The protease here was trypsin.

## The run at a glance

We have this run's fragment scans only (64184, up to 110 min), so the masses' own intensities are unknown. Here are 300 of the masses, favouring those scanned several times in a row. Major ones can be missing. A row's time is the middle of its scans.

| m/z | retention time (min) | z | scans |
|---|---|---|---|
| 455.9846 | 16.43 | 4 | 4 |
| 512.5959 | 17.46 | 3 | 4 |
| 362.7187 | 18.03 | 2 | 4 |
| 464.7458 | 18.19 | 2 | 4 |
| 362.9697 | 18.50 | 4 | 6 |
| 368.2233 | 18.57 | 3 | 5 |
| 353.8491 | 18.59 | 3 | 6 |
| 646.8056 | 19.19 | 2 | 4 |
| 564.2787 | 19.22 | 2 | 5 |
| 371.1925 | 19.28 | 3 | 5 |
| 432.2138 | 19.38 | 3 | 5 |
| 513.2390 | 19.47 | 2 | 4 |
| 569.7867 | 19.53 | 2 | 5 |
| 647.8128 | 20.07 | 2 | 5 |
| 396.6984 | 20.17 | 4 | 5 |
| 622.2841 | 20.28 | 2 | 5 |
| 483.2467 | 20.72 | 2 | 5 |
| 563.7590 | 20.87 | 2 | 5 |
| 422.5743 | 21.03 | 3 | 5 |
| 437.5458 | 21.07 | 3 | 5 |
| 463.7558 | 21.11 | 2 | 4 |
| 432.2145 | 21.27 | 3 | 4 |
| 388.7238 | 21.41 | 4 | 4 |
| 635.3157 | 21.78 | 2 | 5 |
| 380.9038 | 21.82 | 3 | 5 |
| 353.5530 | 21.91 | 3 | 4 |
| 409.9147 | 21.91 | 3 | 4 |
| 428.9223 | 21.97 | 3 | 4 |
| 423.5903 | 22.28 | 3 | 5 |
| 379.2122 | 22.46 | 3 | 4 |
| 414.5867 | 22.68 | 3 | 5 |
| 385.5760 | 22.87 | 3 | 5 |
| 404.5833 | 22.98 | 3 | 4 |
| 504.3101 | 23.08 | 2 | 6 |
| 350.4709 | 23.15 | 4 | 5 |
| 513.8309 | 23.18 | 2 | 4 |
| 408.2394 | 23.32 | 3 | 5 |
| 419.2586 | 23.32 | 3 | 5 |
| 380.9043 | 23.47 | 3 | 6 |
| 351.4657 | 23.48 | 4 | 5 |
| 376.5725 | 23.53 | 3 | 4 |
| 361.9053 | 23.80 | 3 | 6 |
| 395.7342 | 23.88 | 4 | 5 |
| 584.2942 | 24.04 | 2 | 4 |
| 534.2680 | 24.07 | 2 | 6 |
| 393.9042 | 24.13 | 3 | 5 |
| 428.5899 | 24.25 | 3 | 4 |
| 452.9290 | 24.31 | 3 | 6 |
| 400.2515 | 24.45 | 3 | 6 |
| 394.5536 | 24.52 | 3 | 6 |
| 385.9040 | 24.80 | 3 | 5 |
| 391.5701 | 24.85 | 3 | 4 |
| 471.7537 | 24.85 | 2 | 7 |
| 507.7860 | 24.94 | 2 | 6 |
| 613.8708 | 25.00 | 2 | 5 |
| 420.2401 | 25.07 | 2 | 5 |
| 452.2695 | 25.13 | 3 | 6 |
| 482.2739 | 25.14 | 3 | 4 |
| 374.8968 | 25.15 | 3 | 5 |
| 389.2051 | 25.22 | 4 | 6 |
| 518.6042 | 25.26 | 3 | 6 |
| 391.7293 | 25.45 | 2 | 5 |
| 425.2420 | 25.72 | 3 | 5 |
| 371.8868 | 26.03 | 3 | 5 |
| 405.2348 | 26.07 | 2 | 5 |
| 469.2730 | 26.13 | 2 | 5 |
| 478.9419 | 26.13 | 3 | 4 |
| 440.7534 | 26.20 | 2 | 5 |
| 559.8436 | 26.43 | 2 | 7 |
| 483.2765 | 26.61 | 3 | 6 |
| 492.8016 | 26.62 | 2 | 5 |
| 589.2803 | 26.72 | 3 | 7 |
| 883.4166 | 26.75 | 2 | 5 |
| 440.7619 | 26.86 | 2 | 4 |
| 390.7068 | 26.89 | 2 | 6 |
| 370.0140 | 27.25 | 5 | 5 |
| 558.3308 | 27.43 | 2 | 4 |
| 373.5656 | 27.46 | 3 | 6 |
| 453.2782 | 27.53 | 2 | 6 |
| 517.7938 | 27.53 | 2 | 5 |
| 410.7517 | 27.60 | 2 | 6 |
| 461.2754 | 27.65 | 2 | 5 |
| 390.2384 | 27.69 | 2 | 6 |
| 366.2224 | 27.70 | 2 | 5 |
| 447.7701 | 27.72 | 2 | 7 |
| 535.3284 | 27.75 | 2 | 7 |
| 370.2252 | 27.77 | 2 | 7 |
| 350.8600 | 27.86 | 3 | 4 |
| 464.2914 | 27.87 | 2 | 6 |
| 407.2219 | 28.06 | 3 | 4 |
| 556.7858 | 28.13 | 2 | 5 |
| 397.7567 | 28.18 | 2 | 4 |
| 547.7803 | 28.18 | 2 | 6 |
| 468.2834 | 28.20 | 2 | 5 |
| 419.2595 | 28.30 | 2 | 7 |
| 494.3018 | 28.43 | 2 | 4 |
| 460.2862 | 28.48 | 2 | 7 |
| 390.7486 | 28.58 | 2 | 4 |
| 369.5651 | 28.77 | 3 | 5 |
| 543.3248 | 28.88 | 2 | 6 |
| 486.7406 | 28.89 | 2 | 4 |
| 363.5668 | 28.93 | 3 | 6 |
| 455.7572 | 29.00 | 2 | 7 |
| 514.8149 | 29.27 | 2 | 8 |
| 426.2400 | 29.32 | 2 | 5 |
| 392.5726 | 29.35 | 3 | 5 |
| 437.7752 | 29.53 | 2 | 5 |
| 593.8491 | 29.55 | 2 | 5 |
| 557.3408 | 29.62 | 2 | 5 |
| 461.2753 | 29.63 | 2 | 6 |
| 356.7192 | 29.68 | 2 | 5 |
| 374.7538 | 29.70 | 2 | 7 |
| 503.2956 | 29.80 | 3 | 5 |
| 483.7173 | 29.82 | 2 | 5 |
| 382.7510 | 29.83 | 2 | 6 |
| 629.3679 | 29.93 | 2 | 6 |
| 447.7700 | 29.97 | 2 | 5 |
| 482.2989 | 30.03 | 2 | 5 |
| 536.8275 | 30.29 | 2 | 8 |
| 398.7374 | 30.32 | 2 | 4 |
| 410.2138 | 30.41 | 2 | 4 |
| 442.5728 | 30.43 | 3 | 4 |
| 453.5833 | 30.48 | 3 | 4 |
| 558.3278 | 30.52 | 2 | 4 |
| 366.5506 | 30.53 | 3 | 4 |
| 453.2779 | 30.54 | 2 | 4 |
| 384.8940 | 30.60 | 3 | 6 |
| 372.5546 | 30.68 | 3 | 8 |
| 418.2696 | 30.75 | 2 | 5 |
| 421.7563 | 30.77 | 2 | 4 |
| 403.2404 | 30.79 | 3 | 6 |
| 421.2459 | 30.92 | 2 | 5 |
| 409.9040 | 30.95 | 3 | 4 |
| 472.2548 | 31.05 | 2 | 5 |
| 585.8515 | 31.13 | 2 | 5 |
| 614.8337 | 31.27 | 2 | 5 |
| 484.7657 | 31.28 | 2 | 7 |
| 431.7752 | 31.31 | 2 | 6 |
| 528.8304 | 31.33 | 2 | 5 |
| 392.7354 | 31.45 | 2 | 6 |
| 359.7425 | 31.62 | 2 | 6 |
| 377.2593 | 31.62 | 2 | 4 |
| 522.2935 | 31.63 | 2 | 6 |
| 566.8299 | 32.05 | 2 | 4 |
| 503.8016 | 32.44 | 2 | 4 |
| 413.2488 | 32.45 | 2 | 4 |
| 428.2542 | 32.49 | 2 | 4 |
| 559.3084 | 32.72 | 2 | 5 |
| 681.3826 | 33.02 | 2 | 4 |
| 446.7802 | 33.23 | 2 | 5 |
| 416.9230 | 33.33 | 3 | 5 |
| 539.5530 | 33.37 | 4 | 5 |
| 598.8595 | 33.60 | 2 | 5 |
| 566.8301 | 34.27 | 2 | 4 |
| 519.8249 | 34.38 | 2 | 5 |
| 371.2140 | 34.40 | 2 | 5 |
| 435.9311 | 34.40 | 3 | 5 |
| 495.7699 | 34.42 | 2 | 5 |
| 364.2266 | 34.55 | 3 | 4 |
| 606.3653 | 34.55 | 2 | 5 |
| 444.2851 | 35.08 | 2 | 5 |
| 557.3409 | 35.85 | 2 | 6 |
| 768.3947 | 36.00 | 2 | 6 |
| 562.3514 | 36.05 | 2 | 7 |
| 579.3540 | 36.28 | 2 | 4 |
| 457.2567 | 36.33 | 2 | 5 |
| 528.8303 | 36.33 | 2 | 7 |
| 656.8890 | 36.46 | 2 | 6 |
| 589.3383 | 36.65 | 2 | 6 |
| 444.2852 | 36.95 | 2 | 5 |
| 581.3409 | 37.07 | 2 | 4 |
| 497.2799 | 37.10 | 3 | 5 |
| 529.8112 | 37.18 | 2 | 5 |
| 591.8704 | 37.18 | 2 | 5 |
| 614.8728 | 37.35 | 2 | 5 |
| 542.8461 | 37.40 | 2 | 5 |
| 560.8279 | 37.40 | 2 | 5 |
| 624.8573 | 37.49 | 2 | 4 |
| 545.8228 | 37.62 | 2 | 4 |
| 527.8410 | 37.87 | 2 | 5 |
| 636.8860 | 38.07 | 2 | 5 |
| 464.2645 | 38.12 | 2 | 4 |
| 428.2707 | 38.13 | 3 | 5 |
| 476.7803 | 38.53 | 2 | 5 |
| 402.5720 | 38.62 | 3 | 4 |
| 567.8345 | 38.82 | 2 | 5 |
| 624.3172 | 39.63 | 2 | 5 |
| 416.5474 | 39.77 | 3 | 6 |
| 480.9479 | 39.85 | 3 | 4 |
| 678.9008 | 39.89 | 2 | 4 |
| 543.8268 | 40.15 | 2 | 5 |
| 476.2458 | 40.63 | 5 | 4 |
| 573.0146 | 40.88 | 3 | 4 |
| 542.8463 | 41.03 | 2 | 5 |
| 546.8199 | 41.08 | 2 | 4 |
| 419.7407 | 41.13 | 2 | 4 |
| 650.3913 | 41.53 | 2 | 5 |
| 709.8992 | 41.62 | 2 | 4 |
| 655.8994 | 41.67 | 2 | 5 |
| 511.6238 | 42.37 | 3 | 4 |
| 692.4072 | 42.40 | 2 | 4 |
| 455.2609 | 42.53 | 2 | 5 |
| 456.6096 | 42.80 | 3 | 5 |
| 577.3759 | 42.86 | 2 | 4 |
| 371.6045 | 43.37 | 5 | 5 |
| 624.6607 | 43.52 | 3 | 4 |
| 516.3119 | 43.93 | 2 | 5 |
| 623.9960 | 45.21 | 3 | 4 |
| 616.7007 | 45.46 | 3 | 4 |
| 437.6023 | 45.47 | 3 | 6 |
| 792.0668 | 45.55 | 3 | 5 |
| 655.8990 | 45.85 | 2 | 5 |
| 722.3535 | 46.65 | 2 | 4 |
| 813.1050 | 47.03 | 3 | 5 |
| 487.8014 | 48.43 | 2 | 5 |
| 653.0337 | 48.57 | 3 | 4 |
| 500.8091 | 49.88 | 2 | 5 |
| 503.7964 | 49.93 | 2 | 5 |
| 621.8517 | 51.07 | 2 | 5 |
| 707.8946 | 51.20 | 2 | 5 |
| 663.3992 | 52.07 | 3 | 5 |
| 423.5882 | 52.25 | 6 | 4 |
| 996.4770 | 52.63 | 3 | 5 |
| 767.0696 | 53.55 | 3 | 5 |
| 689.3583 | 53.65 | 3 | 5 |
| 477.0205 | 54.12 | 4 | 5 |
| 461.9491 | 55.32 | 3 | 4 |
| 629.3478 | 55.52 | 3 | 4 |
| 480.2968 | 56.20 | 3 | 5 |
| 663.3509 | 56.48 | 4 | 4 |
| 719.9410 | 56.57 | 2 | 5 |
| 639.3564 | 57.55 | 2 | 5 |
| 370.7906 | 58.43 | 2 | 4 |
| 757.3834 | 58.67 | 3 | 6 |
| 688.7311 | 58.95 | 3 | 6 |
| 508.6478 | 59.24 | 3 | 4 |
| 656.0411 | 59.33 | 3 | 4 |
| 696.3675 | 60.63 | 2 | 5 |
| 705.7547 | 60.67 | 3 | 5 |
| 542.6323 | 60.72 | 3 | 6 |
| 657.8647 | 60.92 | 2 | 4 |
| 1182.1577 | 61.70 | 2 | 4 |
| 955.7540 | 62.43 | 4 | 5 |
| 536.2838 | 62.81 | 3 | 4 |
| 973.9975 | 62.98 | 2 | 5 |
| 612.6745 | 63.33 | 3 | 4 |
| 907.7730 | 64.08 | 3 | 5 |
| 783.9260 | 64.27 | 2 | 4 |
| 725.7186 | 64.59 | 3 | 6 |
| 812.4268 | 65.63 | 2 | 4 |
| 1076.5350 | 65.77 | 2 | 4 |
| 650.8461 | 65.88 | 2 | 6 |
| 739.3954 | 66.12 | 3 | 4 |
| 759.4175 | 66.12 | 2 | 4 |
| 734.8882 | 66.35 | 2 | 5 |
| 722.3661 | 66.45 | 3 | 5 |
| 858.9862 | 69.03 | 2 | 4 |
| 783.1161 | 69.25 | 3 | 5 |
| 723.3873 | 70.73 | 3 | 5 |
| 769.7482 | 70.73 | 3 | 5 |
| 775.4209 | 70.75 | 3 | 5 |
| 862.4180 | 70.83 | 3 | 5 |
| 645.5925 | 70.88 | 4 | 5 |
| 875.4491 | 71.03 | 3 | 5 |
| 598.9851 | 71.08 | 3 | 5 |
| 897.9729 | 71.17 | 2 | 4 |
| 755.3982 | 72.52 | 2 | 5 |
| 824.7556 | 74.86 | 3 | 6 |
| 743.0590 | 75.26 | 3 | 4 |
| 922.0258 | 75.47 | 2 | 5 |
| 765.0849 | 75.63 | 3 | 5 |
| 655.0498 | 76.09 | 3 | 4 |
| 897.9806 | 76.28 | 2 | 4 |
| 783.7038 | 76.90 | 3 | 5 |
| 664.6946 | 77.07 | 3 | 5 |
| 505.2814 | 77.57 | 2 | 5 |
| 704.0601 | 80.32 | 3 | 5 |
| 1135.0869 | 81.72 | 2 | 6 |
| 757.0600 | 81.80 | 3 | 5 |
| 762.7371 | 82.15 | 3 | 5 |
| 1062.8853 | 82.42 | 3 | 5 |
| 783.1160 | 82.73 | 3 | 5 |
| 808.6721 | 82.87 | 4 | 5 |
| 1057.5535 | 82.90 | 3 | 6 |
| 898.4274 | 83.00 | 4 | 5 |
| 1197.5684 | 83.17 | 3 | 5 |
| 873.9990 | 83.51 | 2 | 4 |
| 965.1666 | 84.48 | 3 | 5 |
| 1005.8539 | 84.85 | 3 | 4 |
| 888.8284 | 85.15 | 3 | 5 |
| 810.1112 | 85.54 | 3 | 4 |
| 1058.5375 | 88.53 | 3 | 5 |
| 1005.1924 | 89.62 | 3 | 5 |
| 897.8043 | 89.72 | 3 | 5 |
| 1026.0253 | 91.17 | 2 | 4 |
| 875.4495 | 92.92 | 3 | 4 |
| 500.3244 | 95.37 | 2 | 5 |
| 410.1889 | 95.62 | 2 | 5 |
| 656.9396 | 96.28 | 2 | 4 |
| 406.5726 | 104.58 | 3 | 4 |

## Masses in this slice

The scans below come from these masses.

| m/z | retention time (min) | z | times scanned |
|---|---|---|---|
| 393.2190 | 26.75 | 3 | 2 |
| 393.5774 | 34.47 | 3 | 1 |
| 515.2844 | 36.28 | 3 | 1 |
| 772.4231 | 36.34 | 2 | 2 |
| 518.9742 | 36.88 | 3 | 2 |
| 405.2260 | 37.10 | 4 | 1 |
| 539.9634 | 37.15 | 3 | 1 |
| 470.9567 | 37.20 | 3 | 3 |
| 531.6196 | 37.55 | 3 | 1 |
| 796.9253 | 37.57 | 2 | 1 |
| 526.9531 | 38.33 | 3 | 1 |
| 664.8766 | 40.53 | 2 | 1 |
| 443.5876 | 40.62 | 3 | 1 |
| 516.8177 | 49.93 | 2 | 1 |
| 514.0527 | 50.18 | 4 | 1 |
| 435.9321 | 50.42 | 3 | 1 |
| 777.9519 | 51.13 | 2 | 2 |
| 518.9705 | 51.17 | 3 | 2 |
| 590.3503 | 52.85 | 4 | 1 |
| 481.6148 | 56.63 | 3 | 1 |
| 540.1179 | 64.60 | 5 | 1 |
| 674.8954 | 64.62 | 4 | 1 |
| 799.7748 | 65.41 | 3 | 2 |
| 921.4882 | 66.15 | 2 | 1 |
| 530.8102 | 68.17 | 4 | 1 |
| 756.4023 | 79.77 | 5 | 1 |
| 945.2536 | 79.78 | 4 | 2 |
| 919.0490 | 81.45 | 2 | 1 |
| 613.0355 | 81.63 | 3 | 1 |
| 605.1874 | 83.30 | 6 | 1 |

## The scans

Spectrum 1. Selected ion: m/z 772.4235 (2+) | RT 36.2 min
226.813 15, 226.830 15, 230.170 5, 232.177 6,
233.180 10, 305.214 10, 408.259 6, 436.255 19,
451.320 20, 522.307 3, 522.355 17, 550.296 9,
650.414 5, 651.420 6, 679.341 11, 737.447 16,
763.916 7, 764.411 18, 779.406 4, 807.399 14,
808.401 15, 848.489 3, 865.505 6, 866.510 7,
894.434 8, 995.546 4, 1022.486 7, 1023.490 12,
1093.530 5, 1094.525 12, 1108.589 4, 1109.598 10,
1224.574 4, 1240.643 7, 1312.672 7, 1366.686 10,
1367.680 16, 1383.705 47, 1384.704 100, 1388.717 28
Fragment annotation: y1 451.320, b1 436.255, y2 522.355, y4 737.447, b4 807.399, b3 679.341, cleaved tag 305.214, b2 550.296, b5 894.434, prec-NH3^2 763.916, b6 1022.486, a1 408.259, y5 865.505, y3 650.414, b7 1093.530, y7 1108.589, a4 779.406, a2 522.307
Assignment: [TMTpro]-MNEQSQAK[TMTpro]
Confidence in the match: high, 99%

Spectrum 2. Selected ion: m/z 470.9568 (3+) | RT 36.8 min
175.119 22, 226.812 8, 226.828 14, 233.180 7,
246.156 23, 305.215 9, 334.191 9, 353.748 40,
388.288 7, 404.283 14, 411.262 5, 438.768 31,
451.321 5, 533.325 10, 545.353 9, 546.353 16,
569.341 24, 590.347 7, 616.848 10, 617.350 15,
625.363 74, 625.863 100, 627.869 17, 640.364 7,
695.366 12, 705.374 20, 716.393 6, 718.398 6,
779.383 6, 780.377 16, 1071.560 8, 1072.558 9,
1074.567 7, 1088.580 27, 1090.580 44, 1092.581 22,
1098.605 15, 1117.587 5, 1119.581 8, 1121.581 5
Fragment annotation: y3^2 353.748, b5^2 569.341, y1 175.119, b4 705.374, b1 404.283, b2 533.325, cleaved tag 305.215, b3 590.347, y4^2 411.262
Assignment: [TMTpro]-VEGN[Deamidated]K[TMTpro]VR
Confidence in the match: high, 99%

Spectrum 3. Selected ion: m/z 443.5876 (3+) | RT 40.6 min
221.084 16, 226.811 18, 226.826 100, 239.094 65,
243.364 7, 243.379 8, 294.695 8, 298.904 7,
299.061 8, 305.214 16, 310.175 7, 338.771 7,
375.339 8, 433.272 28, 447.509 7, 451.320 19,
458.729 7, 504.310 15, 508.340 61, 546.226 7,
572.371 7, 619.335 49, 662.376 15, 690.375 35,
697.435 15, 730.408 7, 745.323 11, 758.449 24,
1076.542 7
Fragment annotation: y2 508.340, b3 619.335, b4 690.375, b1 433.272, y1 451.320, cleaved tag 305.214, b2 504.310, a4 662.376
Assignment: [TMTpro]-QADAMGK[TMTpro]
Confidence in the match: high, 99%

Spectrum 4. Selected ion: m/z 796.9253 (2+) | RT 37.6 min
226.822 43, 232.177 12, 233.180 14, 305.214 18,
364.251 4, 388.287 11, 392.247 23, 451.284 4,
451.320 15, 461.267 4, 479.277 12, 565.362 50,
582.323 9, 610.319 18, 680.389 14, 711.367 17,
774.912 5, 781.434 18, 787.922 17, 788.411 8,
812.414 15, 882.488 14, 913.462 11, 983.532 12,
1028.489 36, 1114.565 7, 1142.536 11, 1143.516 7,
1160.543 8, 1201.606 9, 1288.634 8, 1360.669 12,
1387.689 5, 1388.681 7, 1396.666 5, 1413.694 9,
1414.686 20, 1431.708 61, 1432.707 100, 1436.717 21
Fragment annotation: y2 565.362, b7 1028.489, b1 392.247, b3 610.319, cleaved tag 305.214, y4 781.434, prec-H2O^2 787.922, b4 711.367, y1 451.320, b5 812.414, y5 882.488, y3 680.389, b2 479.277, y6 983.532, b8 1142.536, b6 913.462, y8 1201.606, a3 582.323, prec-NH3^2 788.411, y7 1114.565, a1 364.251, b2-H2O 461.267, a2 451.284
Assignment: [TMTpro]-SSMTTTDNK[TMTpro]
Confidence in the match: high, 99%

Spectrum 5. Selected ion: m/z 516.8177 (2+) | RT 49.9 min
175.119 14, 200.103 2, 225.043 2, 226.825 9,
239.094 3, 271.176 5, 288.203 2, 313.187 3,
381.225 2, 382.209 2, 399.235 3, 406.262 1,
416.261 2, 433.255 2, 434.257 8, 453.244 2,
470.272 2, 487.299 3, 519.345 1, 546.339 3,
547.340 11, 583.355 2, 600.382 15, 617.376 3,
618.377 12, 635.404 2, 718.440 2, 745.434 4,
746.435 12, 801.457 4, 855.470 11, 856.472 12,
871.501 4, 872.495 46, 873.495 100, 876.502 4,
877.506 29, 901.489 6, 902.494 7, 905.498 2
Fragment annotation: no ion series assigned
Assignment: not identified

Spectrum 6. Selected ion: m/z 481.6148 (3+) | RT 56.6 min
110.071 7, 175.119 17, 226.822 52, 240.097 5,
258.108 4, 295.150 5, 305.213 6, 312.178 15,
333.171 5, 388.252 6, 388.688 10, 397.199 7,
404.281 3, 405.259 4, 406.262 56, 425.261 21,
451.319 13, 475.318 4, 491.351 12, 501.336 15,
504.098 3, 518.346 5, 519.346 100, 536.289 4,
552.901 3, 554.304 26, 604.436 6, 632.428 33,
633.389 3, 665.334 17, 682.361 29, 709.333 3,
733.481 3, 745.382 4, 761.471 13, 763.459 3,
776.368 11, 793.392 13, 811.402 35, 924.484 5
Fragment annotation: b2 519.346, b1 406.262, y6 811.402, b3 632.428, y5 682.361, y4 554.304, y3 425.261, y5-NH3 665.334, y1 175.119, y2 312.178, b2-H2O 501.336, b4 761.471, y6-H2O 793.392, a2 491.351, y6-H2O^2 397.199, immonium H 110.071, a3 604.436, cleaved tag 305.213, int(EQ-H2O) 240.097, y7 924.484, y2-NH3 295.150, y5-NH3^2 333.171, int(EQ) 258.108, y4-H2O 536.289, a4 733.481
Assignment: [TMTpro]-TLIEQELHR
Confidence in the match: high, 99%

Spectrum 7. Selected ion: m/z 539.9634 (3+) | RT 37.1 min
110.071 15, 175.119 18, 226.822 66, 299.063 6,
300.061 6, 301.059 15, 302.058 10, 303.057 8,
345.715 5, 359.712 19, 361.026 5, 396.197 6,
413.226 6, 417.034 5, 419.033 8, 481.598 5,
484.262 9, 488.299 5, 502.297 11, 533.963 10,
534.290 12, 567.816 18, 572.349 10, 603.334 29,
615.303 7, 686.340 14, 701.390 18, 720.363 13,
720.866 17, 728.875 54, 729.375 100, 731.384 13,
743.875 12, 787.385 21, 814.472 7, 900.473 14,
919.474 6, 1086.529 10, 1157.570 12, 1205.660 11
Fragment annotation: b9^2 603.334, y7 787.385, b4^2 359.712, y1 175.119, b4-NH3 701.390, b8^2 567.816, immonium H 110.071, y8 900.473, y6 686.340, prec-NH3^3 534.290, y11 1157.570, b7^2 502.297, b9 1205.660, y10 1086.529, prec-H2O^3 533.963, b3-NH3 572.349, y4 484.262, b5-NH3 814.472, y5 615.303, y3 413.226, y3-NH3 396.197
Assignment: [TMTpro]-RAGEITAMAHTR
Confidence in the match: high, 99%

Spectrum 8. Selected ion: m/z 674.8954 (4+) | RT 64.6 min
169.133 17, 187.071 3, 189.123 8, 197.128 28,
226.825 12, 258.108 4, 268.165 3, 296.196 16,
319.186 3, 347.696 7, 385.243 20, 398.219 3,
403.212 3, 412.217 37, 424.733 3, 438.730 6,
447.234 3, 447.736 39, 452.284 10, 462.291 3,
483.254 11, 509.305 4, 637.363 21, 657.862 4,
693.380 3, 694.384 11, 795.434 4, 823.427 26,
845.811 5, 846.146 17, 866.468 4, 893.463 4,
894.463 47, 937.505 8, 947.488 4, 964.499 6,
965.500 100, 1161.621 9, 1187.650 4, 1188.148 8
Fragment annotation: b6^2 657.862, b3^2 462.291, b7^2 693.380
Assignment: [TMTpro]-AK[TMTpro]DFEDAVEK[TMTpro]AEK[TMTpro]
Confidence in the match: fairly high, 90%

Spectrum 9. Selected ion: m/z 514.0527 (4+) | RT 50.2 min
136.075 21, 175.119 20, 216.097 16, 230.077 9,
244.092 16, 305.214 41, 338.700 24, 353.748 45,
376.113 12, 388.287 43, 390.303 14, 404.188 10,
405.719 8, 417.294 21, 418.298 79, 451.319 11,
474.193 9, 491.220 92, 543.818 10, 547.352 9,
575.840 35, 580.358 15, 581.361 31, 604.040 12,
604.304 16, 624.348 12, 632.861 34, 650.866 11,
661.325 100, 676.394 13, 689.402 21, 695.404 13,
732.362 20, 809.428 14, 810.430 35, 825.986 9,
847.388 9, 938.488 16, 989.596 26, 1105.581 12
Fragment annotation: y3^2 353.748, cleaved tag 305.214, y7^2 575.840, y8^2 632.861, b3^2 338.700, y9^2 689.402, b2 244.092, a2 216.097, b3 676.394, y10^3 604.040, y8-NH3^2 624.348, y1 451.319
Assignment: NEK[TMTpro]LNSLEDVRK[TMTpro]
Confidence in the match: high, 99%

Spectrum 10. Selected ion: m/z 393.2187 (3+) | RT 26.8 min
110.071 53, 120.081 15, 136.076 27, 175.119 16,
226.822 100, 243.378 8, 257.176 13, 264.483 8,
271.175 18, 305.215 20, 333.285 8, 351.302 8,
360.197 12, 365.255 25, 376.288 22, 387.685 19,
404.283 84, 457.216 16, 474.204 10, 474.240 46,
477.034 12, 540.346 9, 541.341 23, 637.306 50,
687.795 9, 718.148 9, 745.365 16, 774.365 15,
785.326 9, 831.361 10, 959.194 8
Fragment annotation: b1 404.283, immonium H 110.071, y5 637.306, y4 474.240, immonium Y 136.076, b2 541.341, a1 376.288, cleaved tag 305.215, y6^2 387.685, b2^2 271.175, y4-NH3 457.216, y1 175.119, y6 774.365, y3 360.197
Assignment: [TMTpro]-VHYNGQR
Confidence in the match: high, 98%

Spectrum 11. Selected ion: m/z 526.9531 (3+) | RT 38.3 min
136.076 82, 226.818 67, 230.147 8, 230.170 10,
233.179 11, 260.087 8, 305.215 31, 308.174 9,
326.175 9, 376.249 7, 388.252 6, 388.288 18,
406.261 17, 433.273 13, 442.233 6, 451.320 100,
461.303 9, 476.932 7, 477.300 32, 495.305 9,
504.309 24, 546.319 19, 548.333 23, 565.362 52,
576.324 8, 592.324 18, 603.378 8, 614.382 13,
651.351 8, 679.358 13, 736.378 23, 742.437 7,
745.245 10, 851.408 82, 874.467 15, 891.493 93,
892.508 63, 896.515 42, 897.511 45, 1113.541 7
Fragment annotation: y1 451.320, immonium Y 136.076, cleaved tag 305.215, b3 504.309, b2 433.273, y2 614.382, b4 651.351, y3 742.437
Assignment: [TMTpro]-GAAM[Oxidation]EGQYK[TMTpro]
Confidence in the match: high, 99%

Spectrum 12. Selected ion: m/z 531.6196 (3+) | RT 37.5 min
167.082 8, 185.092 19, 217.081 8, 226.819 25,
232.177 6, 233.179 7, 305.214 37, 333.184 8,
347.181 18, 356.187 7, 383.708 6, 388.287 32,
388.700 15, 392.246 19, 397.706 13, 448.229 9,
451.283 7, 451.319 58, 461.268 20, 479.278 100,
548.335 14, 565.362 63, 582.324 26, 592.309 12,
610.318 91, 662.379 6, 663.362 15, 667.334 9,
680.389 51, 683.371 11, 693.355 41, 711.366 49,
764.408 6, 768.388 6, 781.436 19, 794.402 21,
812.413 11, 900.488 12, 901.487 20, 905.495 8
Same neutral mass as scan 4, at another charge and at about the same time. Recurring here: that scan's b2, b3, b4, b5, y1, y2, y3 and y4.
Fragment annotation: b2 479.278, b3 610.318, y2 565.362, y1 451.319, y3 680.389, b4 711.366, b4-H2O 693.355, cleaved tag 305.214, a3 582.324, b5-H2O 794.402, b2-H2O 461.268, b1 392.246, y4 781.436, y3-NH3 663.362, y2-NH3 548.335, b3-H2O 592.309, a4 683.371, b5 812.413, int(TD) 217.081, a2 451.283, y4-NH3 764.408, y3-H2O 662.379
Assignment: [TMTpro]-SSMTTTDNK[TMTpro]
Confidence in the match: high, 99%

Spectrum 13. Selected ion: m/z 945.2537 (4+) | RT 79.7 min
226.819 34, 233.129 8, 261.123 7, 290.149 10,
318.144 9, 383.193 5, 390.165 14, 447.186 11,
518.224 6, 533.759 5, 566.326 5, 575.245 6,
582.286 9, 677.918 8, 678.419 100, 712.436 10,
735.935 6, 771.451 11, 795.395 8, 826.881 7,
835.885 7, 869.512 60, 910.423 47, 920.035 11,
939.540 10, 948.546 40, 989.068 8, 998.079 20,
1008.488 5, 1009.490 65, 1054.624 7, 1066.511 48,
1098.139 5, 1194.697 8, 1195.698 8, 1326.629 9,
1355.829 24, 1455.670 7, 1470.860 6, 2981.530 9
Fragment annotation: y9^2 678.419, b6 1009.490, y13^2 869.512, b7 1066.511, b5 910.423, y15^2 948.546, y9 1355.829, y16^2 998.079, int(PYE) 390.165, y11^2 771.451, y14^2 920.035, int(GPYE) 447.186, y6 712.436, y15-H2O^2 939.540, int(GPY) 318.144, b9 1326.629, b4 795.395, y16-H2O^2 989.068, int(PY-CO) 233.129, y17^2 1054.624, int(PY) 261.123, b10 1455.670, y10^2 735.935, int(PYEQ) 518.224, y10 1470.860, int(PVAD) 383.193, b2 566.326, y18^2 1098.139
Assignment: [TMTpro]-NFNDDVGPYEQSLVGTPVADPNK[TMTpro]PLEVVR
Confidence in the match: high, 99%

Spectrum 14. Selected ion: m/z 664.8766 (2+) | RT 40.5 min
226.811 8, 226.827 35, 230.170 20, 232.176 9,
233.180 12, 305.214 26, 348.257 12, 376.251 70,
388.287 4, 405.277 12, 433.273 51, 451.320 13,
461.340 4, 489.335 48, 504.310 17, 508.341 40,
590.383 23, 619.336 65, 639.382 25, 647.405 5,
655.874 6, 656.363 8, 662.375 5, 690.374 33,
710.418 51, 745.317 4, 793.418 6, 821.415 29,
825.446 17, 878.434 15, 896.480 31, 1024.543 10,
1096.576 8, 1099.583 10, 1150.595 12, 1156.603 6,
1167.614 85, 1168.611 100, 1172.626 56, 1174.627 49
Same neutral mass as scan 3, in a different charge state and at about the same time. Shared peaks include scan 3's b1, b2, b3, b4, y1 and y2.
Fragment annotation: b3 619.336, b1 433.273, y4 710.418, y2 508.341, b4 690.374, y6 896.480, b5 821.415, cleaved tag 305.214, y3 639.382, b2 504.310, y5 825.446, b6 878.434, y1 451.320, a1 405.277, prec-NH3^2 656.363, prec-H2O^2 655.874, a5 793.418, a4 662.375
Assignment: [TMTpro]-QADAMGK[TMTpro]
Confidence in the match: high, 99%

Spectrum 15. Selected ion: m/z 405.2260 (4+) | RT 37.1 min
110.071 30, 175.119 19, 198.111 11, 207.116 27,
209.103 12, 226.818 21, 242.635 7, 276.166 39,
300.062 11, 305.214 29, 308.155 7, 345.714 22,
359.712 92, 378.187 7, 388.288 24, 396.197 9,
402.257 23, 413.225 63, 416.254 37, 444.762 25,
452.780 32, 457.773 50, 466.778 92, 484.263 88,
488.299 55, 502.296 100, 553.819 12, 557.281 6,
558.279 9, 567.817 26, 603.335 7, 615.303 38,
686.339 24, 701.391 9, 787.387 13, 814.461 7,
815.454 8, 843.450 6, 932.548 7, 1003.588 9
The same neutral mass as scan 7, in a different charge state and at about the same time. Recurring here: scan 7's b8^2, b9^2, y1, y3, y4, y5, y6 and y7.
Fragment annotation: b7^2 502.296, b6^2 466.778, b4^2 359.712, y4 484.263, y3 413.225, b6-H2O^2 457.773, y2 276.166, y5 615.303, b5^2 416.254, immonium H 110.071, cleaved tag 305.214, y3^2 207.116, b8^2 567.817, y6 686.339, y1 175.119, y7 787.387, int(AH) 209.103, y3-H2O^2 198.111, b7 1003.588, y3-NH3 396.197, b4-NH3 701.391, y5^2 308.155, y4^2 242.635, b6 932.548, b9^2 603.335
Assignment: [TMTpro]-RAGEITAMAHTR
Confidence in the match: high, 99%

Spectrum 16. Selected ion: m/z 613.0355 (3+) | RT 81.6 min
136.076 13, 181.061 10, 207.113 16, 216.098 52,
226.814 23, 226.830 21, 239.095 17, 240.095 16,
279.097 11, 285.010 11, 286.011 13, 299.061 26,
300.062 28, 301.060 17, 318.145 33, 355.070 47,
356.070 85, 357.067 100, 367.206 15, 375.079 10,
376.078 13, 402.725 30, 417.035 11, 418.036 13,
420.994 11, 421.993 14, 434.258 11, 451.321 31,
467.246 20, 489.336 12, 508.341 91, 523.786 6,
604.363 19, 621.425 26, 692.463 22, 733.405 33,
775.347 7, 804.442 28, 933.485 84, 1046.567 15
Fragment annotation: y2 508.341, b6 933.485, b4 733.405, y1 451.321, b5 804.442, y3 621.425, y4 692.463, b3 604.363, b7 1046.567, b2 489.336
Assignment: [TMTpro]-AIDEAELVALGK[TMTpro]
Confidence in the match: high, 99%

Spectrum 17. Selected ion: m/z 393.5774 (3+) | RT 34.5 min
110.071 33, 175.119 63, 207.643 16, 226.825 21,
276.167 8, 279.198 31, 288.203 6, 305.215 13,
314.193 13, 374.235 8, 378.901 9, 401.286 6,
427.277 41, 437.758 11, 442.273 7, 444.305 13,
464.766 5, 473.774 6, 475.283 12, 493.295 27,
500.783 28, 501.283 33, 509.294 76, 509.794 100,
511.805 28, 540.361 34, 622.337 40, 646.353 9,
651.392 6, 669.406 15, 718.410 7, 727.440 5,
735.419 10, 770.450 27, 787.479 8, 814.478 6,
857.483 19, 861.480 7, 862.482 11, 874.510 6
Fragment annotation: y1 175.119, y3-NH3 427.277, b3 622.337, y4-NH3 540.361, y4^2 279.198, y6-NH3 770.450, b2 493.295, y5-NH3 669.406, cleaved tag 305.215, y2-NH3 314.193, y3 444.305, b2-H2O 475.283, b4 735.419, y6 787.479
Assignment: [TMTpro]-STEIIRR
Confidence in the match: fairly high, 90%

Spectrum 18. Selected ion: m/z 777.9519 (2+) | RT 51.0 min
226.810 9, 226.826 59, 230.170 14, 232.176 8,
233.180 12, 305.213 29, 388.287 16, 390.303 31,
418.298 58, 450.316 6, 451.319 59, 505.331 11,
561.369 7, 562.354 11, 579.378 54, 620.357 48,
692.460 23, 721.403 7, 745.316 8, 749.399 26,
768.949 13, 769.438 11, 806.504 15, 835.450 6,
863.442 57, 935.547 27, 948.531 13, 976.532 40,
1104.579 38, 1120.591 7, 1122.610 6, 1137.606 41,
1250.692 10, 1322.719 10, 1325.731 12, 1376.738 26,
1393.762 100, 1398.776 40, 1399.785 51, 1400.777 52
Fragment annotation: y1 451.319, b1 418.298, b5 863.442, y2 579.378, b3 620.357, y7 1137.606, b6 976.532, b7 1104.579, a1 390.303, cleaved tag 305.213, y5 935.547, b4 749.399, y3 692.460, y4 806.504, prec-H2O^2 768.949, a6 948.531, y2-NH3 562.354, b2 505.331, prec-NH3^2 769.438, y2-H2O 561.369, a4 721.403, a5 835.450
Assignment: [TMTpro]-ISDENIQK[TMTpro]
Confidence in the match: high, 99%

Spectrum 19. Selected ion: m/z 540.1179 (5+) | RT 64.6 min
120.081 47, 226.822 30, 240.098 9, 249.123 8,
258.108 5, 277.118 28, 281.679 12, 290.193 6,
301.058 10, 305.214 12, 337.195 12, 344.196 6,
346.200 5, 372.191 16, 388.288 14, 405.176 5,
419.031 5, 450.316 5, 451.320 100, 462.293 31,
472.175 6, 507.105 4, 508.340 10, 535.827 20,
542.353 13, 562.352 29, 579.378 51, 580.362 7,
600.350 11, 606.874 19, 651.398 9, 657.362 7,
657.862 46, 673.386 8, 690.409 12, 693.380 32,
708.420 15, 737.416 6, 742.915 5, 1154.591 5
The same neutral mass as scan 8, at another charge and at about the same time. Shared peaks include that scan's b3^2, b6^2 and b7^2.
Fragment annotation: y1 451.320, immonium F 120.081, b6^2 657.862, b7^2 693.380, b3^2 462.293, y2-H2O 562.352, int(FE) 277.118, b4^2 535.827, y5^2 606.874, y4^2 542.353, y2-H2O^2 281.679, cleaved tag 305.214, b5^2 600.350, y3 651.398, int(FE-CO) 249.123, y2 580.362, b8^2 742.915
Assignment: [TMTpro]-AK[TMTpro]DFEDAVEK[TMTpro]AEK[TMTpro]
Confidence in the match: high, 99%

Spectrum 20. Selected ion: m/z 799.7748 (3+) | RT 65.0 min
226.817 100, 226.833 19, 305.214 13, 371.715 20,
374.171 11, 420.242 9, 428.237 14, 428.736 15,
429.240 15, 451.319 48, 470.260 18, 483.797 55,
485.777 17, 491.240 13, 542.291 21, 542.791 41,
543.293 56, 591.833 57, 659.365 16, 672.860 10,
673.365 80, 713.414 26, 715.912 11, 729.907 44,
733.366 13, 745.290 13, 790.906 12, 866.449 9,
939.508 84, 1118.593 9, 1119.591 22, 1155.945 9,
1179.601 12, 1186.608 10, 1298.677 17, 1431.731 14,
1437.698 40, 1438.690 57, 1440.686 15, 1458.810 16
Fragment annotation: y5 939.508, b6^2 673.365, b5^2 591.833, b3^2 483.797, y1 451.319, b7^2 729.907, y3 713.414, y5^2 470.260, b7 1458.810, y9 1431.731, cleaved tag 305.214, int(PEF) 374.171, y8^2 672.860
Assignment: [TMTpro]-K[TMTpro]NN[Deamidated]SEYIPEFDK[TMTpro]
Confidence in the match: medium, 80%
Not ruled out: [TMTpro]-K[TMTpro]N[Deamidated]NSEYIPEFDK[TMTpro], very low, 15%

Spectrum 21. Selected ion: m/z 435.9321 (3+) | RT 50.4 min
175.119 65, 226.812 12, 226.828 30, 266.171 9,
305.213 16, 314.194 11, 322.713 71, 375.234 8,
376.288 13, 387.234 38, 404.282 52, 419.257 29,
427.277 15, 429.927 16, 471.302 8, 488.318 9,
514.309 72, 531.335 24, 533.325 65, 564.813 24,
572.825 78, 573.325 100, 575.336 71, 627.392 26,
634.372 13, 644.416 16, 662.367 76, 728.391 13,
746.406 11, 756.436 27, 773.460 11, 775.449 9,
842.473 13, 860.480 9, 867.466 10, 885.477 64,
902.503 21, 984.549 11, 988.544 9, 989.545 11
Fragment annotation: b3 662.367, y4-NH3 514.309, y5^2 322.713, b2 533.325, y1 175.119, y7-NH3 885.477, b1 404.282, y6^2 387.234, y6-NH3 756.436, y5-NH3 627.392, y4 531.335, y7 902.503, prec-H2O^3 429.927, y5 644.416, cleaved tag 305.213, y3-NH3 427.277, a3 634.372, a1 376.288, y2-NH3 314.194, y6 773.460, y4^2 266.171, b4 775.449
Assignment: [TMTpro]-VEELSLRR
Confidence in the match: high, 99%

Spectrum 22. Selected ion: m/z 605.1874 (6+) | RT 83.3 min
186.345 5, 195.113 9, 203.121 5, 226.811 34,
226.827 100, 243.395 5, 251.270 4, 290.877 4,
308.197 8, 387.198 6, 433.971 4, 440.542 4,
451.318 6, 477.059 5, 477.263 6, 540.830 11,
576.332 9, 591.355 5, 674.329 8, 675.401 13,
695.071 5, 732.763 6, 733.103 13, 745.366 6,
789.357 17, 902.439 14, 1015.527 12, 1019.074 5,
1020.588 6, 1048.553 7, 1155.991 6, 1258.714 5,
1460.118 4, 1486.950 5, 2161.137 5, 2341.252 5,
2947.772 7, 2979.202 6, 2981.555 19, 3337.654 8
Fragment annotation: no ion series assigned
Assignment: unassigned

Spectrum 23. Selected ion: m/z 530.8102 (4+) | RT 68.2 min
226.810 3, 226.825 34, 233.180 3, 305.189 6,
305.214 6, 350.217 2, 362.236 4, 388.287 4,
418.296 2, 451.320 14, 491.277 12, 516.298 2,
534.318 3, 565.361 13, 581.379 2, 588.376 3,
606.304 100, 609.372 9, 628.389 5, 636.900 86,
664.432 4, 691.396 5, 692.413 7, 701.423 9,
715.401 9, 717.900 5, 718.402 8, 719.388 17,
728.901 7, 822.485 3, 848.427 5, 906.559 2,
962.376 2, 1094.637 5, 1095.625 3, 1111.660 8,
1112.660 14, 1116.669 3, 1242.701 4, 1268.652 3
Fragment annotation: b3 606.304, y8^2 636.900, b4 719.388, y1 451.320, y2 565.361, b2 491.277, y9^2 701.423, int(PLRLE) 609.372, b10^2 728.901, y9-H2O^2 692.413, cleaved tag 305.214, a4 691.396, b5 848.427, y8-NH3^2 628.389, b1 362.236, y3 664.432, y7^2 588.376, y5 906.559
Assignment: [TMTpro]-GEDIEPLRLEVNK[TMTpro]
Confidence in the match: high, 99%

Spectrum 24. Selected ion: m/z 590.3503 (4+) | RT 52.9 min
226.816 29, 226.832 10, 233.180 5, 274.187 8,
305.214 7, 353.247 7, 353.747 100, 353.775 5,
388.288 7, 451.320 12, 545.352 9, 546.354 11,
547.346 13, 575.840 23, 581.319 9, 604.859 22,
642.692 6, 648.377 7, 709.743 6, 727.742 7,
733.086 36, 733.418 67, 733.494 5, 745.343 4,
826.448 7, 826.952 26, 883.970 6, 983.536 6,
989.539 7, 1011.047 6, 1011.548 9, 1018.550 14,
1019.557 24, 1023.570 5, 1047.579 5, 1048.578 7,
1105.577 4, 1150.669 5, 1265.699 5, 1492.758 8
Relative to scan 9, this peptide measures about 305.19 Da heavier. Recurring here: that scan's y1, y3^2 and y7^2.
Fragment annotation: y3^2 353.747, b9^2 826.952, y7^2 575.840, b5^2 604.859, b4^2 547.346, y1 451.320, b6^2 648.377, cleaved tag 305.214, y7 1150.669, y8 1265.699
Assignment: [TMTpro]-NEK[TMTpro]LN[Deamidated]SLEDVRK[TMTpro]
Confidence in the match: medium, 80%

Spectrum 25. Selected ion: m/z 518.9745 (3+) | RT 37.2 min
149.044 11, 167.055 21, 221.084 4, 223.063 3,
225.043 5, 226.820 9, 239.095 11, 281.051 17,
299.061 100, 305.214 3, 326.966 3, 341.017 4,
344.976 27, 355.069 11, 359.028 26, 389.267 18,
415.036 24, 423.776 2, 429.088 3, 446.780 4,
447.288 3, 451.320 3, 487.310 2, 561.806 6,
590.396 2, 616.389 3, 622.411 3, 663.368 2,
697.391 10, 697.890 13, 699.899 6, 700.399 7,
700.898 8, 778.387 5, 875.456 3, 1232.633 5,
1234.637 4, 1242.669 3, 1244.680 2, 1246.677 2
Fragment annotation: y4^2 389.267, b5 778.387, y5^2 446.780, b2 447.288, y1 451.320, cleaved tag 305.214, y2-NH3 590.396, b4 663.368
Assignment: [TMTpro]-AASEN[Deamidated]GIRK[TMTpro]
Confidence in the match: medium, 65%

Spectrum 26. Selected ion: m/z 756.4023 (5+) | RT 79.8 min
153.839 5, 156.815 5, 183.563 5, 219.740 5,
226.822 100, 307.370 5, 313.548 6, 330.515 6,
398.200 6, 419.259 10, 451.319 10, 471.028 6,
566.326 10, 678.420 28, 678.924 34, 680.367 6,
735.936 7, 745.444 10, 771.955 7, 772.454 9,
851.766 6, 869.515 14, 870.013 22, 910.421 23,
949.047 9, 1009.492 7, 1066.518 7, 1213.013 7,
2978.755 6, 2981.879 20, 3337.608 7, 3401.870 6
The same neutral mass as scan 13, at another charge and at about the same time. Shared peaks include that scan's b2, b5, b6, b7, y9^2, y10^2 and y13^2.
Fragment annotation: y9^2 M+1 678.924, y9^2 678.420, b5 910.421, y13^2 M+1 870.013, y13^2 869.515, b1 419.259, b2 566.326, b7 1066.518, b6 1009.492, y10^2 735.936, b3 680.367
Assignment: [TMTpro]-NFNDDVGPYEQSLVGTPVADPNK[TMTpro]PLEVVR
Confidence in the match: fairly high, 90%

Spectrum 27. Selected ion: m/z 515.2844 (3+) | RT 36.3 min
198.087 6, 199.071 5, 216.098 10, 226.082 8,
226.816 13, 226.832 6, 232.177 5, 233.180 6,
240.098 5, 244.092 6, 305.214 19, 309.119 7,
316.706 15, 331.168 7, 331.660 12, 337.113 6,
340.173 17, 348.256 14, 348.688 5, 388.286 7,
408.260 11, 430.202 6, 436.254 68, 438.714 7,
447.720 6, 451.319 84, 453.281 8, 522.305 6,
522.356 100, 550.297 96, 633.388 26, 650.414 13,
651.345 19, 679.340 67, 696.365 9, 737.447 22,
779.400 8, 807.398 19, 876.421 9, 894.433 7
The same neutral mass as scan 1, at another charge and at about the same time. The peaks in common include that scan's b2, b3, b4, b5, y1, y2, y3 and y4.
Fragment annotation: y2 522.356, b2 550.297, y1 451.319, b1 436.254, b3 679.340, y3-NH3 633.388, y4 737.447, cleaved tag 305.214, a3 651.345, b4 807.398, y3 650.414, a1 408.260, int(QS) 216.098, b5-H2O 876.421, a4 779.400, int(NE-H2O) 226.082, b5 894.433, int(NE) 244.092, a2 522.305, int(QS-H2O) 198.087
Assignment: [TMTpro]-MNEQSQAK[TMTpro]
Confidence in the match: high, 99%

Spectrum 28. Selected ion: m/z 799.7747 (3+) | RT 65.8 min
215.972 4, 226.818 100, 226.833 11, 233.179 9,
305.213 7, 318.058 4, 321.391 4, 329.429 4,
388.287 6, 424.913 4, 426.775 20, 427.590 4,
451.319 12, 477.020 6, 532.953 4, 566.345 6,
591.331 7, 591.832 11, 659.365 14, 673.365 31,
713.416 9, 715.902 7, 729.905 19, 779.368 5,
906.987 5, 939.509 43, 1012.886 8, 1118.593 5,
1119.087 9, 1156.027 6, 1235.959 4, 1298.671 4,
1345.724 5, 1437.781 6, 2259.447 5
Fragment annotation: y5 939.509, b6^2 673.365, b2^2 426.775, b7^2 729.905, y1 451.319, b5^2 591.832, y3 713.416, cleaved tag 305.213, y2 566.345, b6 1345.724
Assignment: [TMTpro]-K[TMTpro]N[Deamidated]NSEYIPEFDK[TMTpro]
Confidence in the match: high, 98%

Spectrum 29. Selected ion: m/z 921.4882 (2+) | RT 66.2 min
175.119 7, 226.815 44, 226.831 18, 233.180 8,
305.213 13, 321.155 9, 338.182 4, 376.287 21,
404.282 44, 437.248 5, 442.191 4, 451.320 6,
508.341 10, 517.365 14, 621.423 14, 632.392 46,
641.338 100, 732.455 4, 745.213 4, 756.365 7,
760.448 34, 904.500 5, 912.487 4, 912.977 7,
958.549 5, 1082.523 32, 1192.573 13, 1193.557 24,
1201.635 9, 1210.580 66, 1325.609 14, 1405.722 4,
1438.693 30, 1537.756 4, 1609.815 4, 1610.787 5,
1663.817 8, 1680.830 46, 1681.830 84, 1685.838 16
Fragment annotation: y5 641.338, y10 1210.580, b3 632.392, b1 404.282, b4 760.448, y9 1082.523, y12 1438.693, y10-NH3 1193.557, a1 376.287, b2 517.365, y11 1325.609, cleaved tag 305.213, y10-H2O 1192.573, b8 1201.635, y2-NH3 321.155, prec-NH3^2 912.977, y6 756.365, y1 175.119, y3 437.248, b6 958.549, a4 732.455, int(DQPT) 442.191, prec-H2O^2 912.487, y2 338.182, b10 1405.722
Assignment: [TMTpro]-VLDQPTQDGFVYR
Confidence in the match: high, 99%

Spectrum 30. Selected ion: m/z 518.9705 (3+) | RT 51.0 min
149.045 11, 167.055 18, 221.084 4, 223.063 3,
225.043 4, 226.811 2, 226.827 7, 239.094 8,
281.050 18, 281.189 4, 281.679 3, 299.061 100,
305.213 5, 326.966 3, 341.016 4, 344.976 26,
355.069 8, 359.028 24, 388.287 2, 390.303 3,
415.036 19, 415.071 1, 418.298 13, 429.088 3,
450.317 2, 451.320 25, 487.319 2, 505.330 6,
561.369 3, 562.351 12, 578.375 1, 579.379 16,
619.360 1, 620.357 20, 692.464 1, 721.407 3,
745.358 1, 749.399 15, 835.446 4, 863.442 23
Same neutral mass as scan 18, at another charge and at about the same time. Recurring here: that scan's b1, b2, b3, b4, b5, y1, y2 and y3.
Fragment annotation: y1 451.320, b5 863.442, b3 620.357, y2 579.379, b4 749.399, b1 418.298, y2-NH3 562.351, b2 505.330, cleaved tag 305.213, a5 835.446, y2-H2O 561.369, y2-NH3^2 281.679, a1 390.303, a4 721.407, b2-H2O 487.319, y3 692.464
Assignment: [TMTpro]-ISDENIQK[TMTpro]
Confidence in the match: high, 99%

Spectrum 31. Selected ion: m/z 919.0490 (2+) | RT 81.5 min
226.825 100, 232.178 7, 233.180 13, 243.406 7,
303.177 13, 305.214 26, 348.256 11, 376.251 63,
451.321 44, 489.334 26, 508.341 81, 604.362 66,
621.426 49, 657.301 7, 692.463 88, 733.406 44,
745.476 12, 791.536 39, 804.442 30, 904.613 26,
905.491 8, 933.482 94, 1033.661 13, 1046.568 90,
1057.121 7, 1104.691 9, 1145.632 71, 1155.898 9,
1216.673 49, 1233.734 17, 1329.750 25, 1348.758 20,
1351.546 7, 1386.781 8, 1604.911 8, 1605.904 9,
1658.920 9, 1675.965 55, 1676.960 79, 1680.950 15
The same neutral mass as scan 16, at another charge and at about the same time. Recurring here: scan 16's b4, b5, b6, b7, y1, y2, y3 and y4.
Fragment annotation: b6 933.482, b7 1046.568, y4 692.463, y2 508.341, b8 1145.632, b3 604.362, b1 376.251, y3 621.426, b9 1216.673, b4 733.406, y1 451.321, y5 791.536, b5 804.442, y6 904.613, b2 489.334, cleaved tag 305.214, b10 1329.750, y10 1348.758, y9 1233.734, y7 1033.661, a1 348.256, y8 1104.691, a6 905.491, b11 1386.781
Assignment: [TMTpro]-AIDEAELVALGK[TMTpro]
Confidence in the match: high, 99%

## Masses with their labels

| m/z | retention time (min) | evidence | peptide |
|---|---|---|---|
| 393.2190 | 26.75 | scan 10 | [TMTpro]-VHYNGQR |
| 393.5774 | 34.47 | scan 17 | [TMTpro]-STEIIRR |
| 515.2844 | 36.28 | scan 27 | [TMTpro]-MNEQSQAK[TMTpro] |
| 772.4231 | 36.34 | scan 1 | [TMTpro]-MNEQSQAK[TMTpro] |
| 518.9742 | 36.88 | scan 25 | [TMTpro]-AASEN[Deamidated]GIRK[TMTpro] (uncertain) |
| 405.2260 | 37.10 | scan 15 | [TMTpro]-RAGEITAMAHTR |
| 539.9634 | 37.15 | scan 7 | [TMTpro]-RAGEITAMAHTR |
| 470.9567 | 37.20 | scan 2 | [TMTpro]-VEGN[Deamidated]K[TMTpro]VR |
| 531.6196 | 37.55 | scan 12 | [TMTpro]-SSMTTTDNK[TMTpro] |
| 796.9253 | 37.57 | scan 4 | [TMTpro]-SSMTTTDNK[TMTpro] |
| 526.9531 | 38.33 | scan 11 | [TMTpro]-GAAM[Oxidation]EGQYK[TMTpro] |
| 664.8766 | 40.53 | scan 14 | [TMTpro]-QADAMGK[TMTpro] |
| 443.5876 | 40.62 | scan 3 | [TMTpro]-QADAMGK[TMTpro] |
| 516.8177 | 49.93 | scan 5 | unknown |
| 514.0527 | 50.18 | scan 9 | NEK[TMTpro]LNSLEDVRK[TMTpro] |
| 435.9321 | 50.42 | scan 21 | [TMTpro]-VEELSLRR |
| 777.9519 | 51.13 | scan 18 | [TMTpro]-ISDENIQK[TMTpro] |
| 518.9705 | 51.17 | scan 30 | [TMTpro]-ISDENIQK[TMTpro] |
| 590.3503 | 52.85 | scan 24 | [TMTpro]-NEK[TMTpro]LN[Deamidated]SLEDVRK[TMTpro] (uncertain) |
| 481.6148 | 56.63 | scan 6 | [TMTpro]-TLIEQELHR |
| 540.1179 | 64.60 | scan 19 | [TMTpro]-AK[TMTpro]DFEDAVEK[TMTpro]AEK[TMTpro] |
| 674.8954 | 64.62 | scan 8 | [TMTpro]-AK[TMTpro]DFEDAVEK[TMTpro]AEK[TMTpro] |
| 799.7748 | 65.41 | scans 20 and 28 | [TMTpro]-K[TMTpro]N[Deamidated]NSEYIPEFDK[TMTpro] |
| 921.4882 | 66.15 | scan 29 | [TMTpro]-VLDQPTQDGFVYR |
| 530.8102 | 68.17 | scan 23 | [TMTpro]-GEDIEPLRLEVNK[TMTpro] |
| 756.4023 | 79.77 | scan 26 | [TMTpro]-NFNDDVGPYEQSLVGTPVADPNK[TMTpro]PLEVVR |
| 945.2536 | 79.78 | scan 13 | [TMTpro]-NFNDDVGPYEQSLVGTPVADPNK[TMTpro]PLEVVR |
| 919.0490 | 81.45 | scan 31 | [TMTpro]-AIDEAELVALGK[TMTpro] |
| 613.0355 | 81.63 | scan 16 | [TMTpro]-AIDEAELVALGK[TMTpro] |
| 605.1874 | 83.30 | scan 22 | unknown |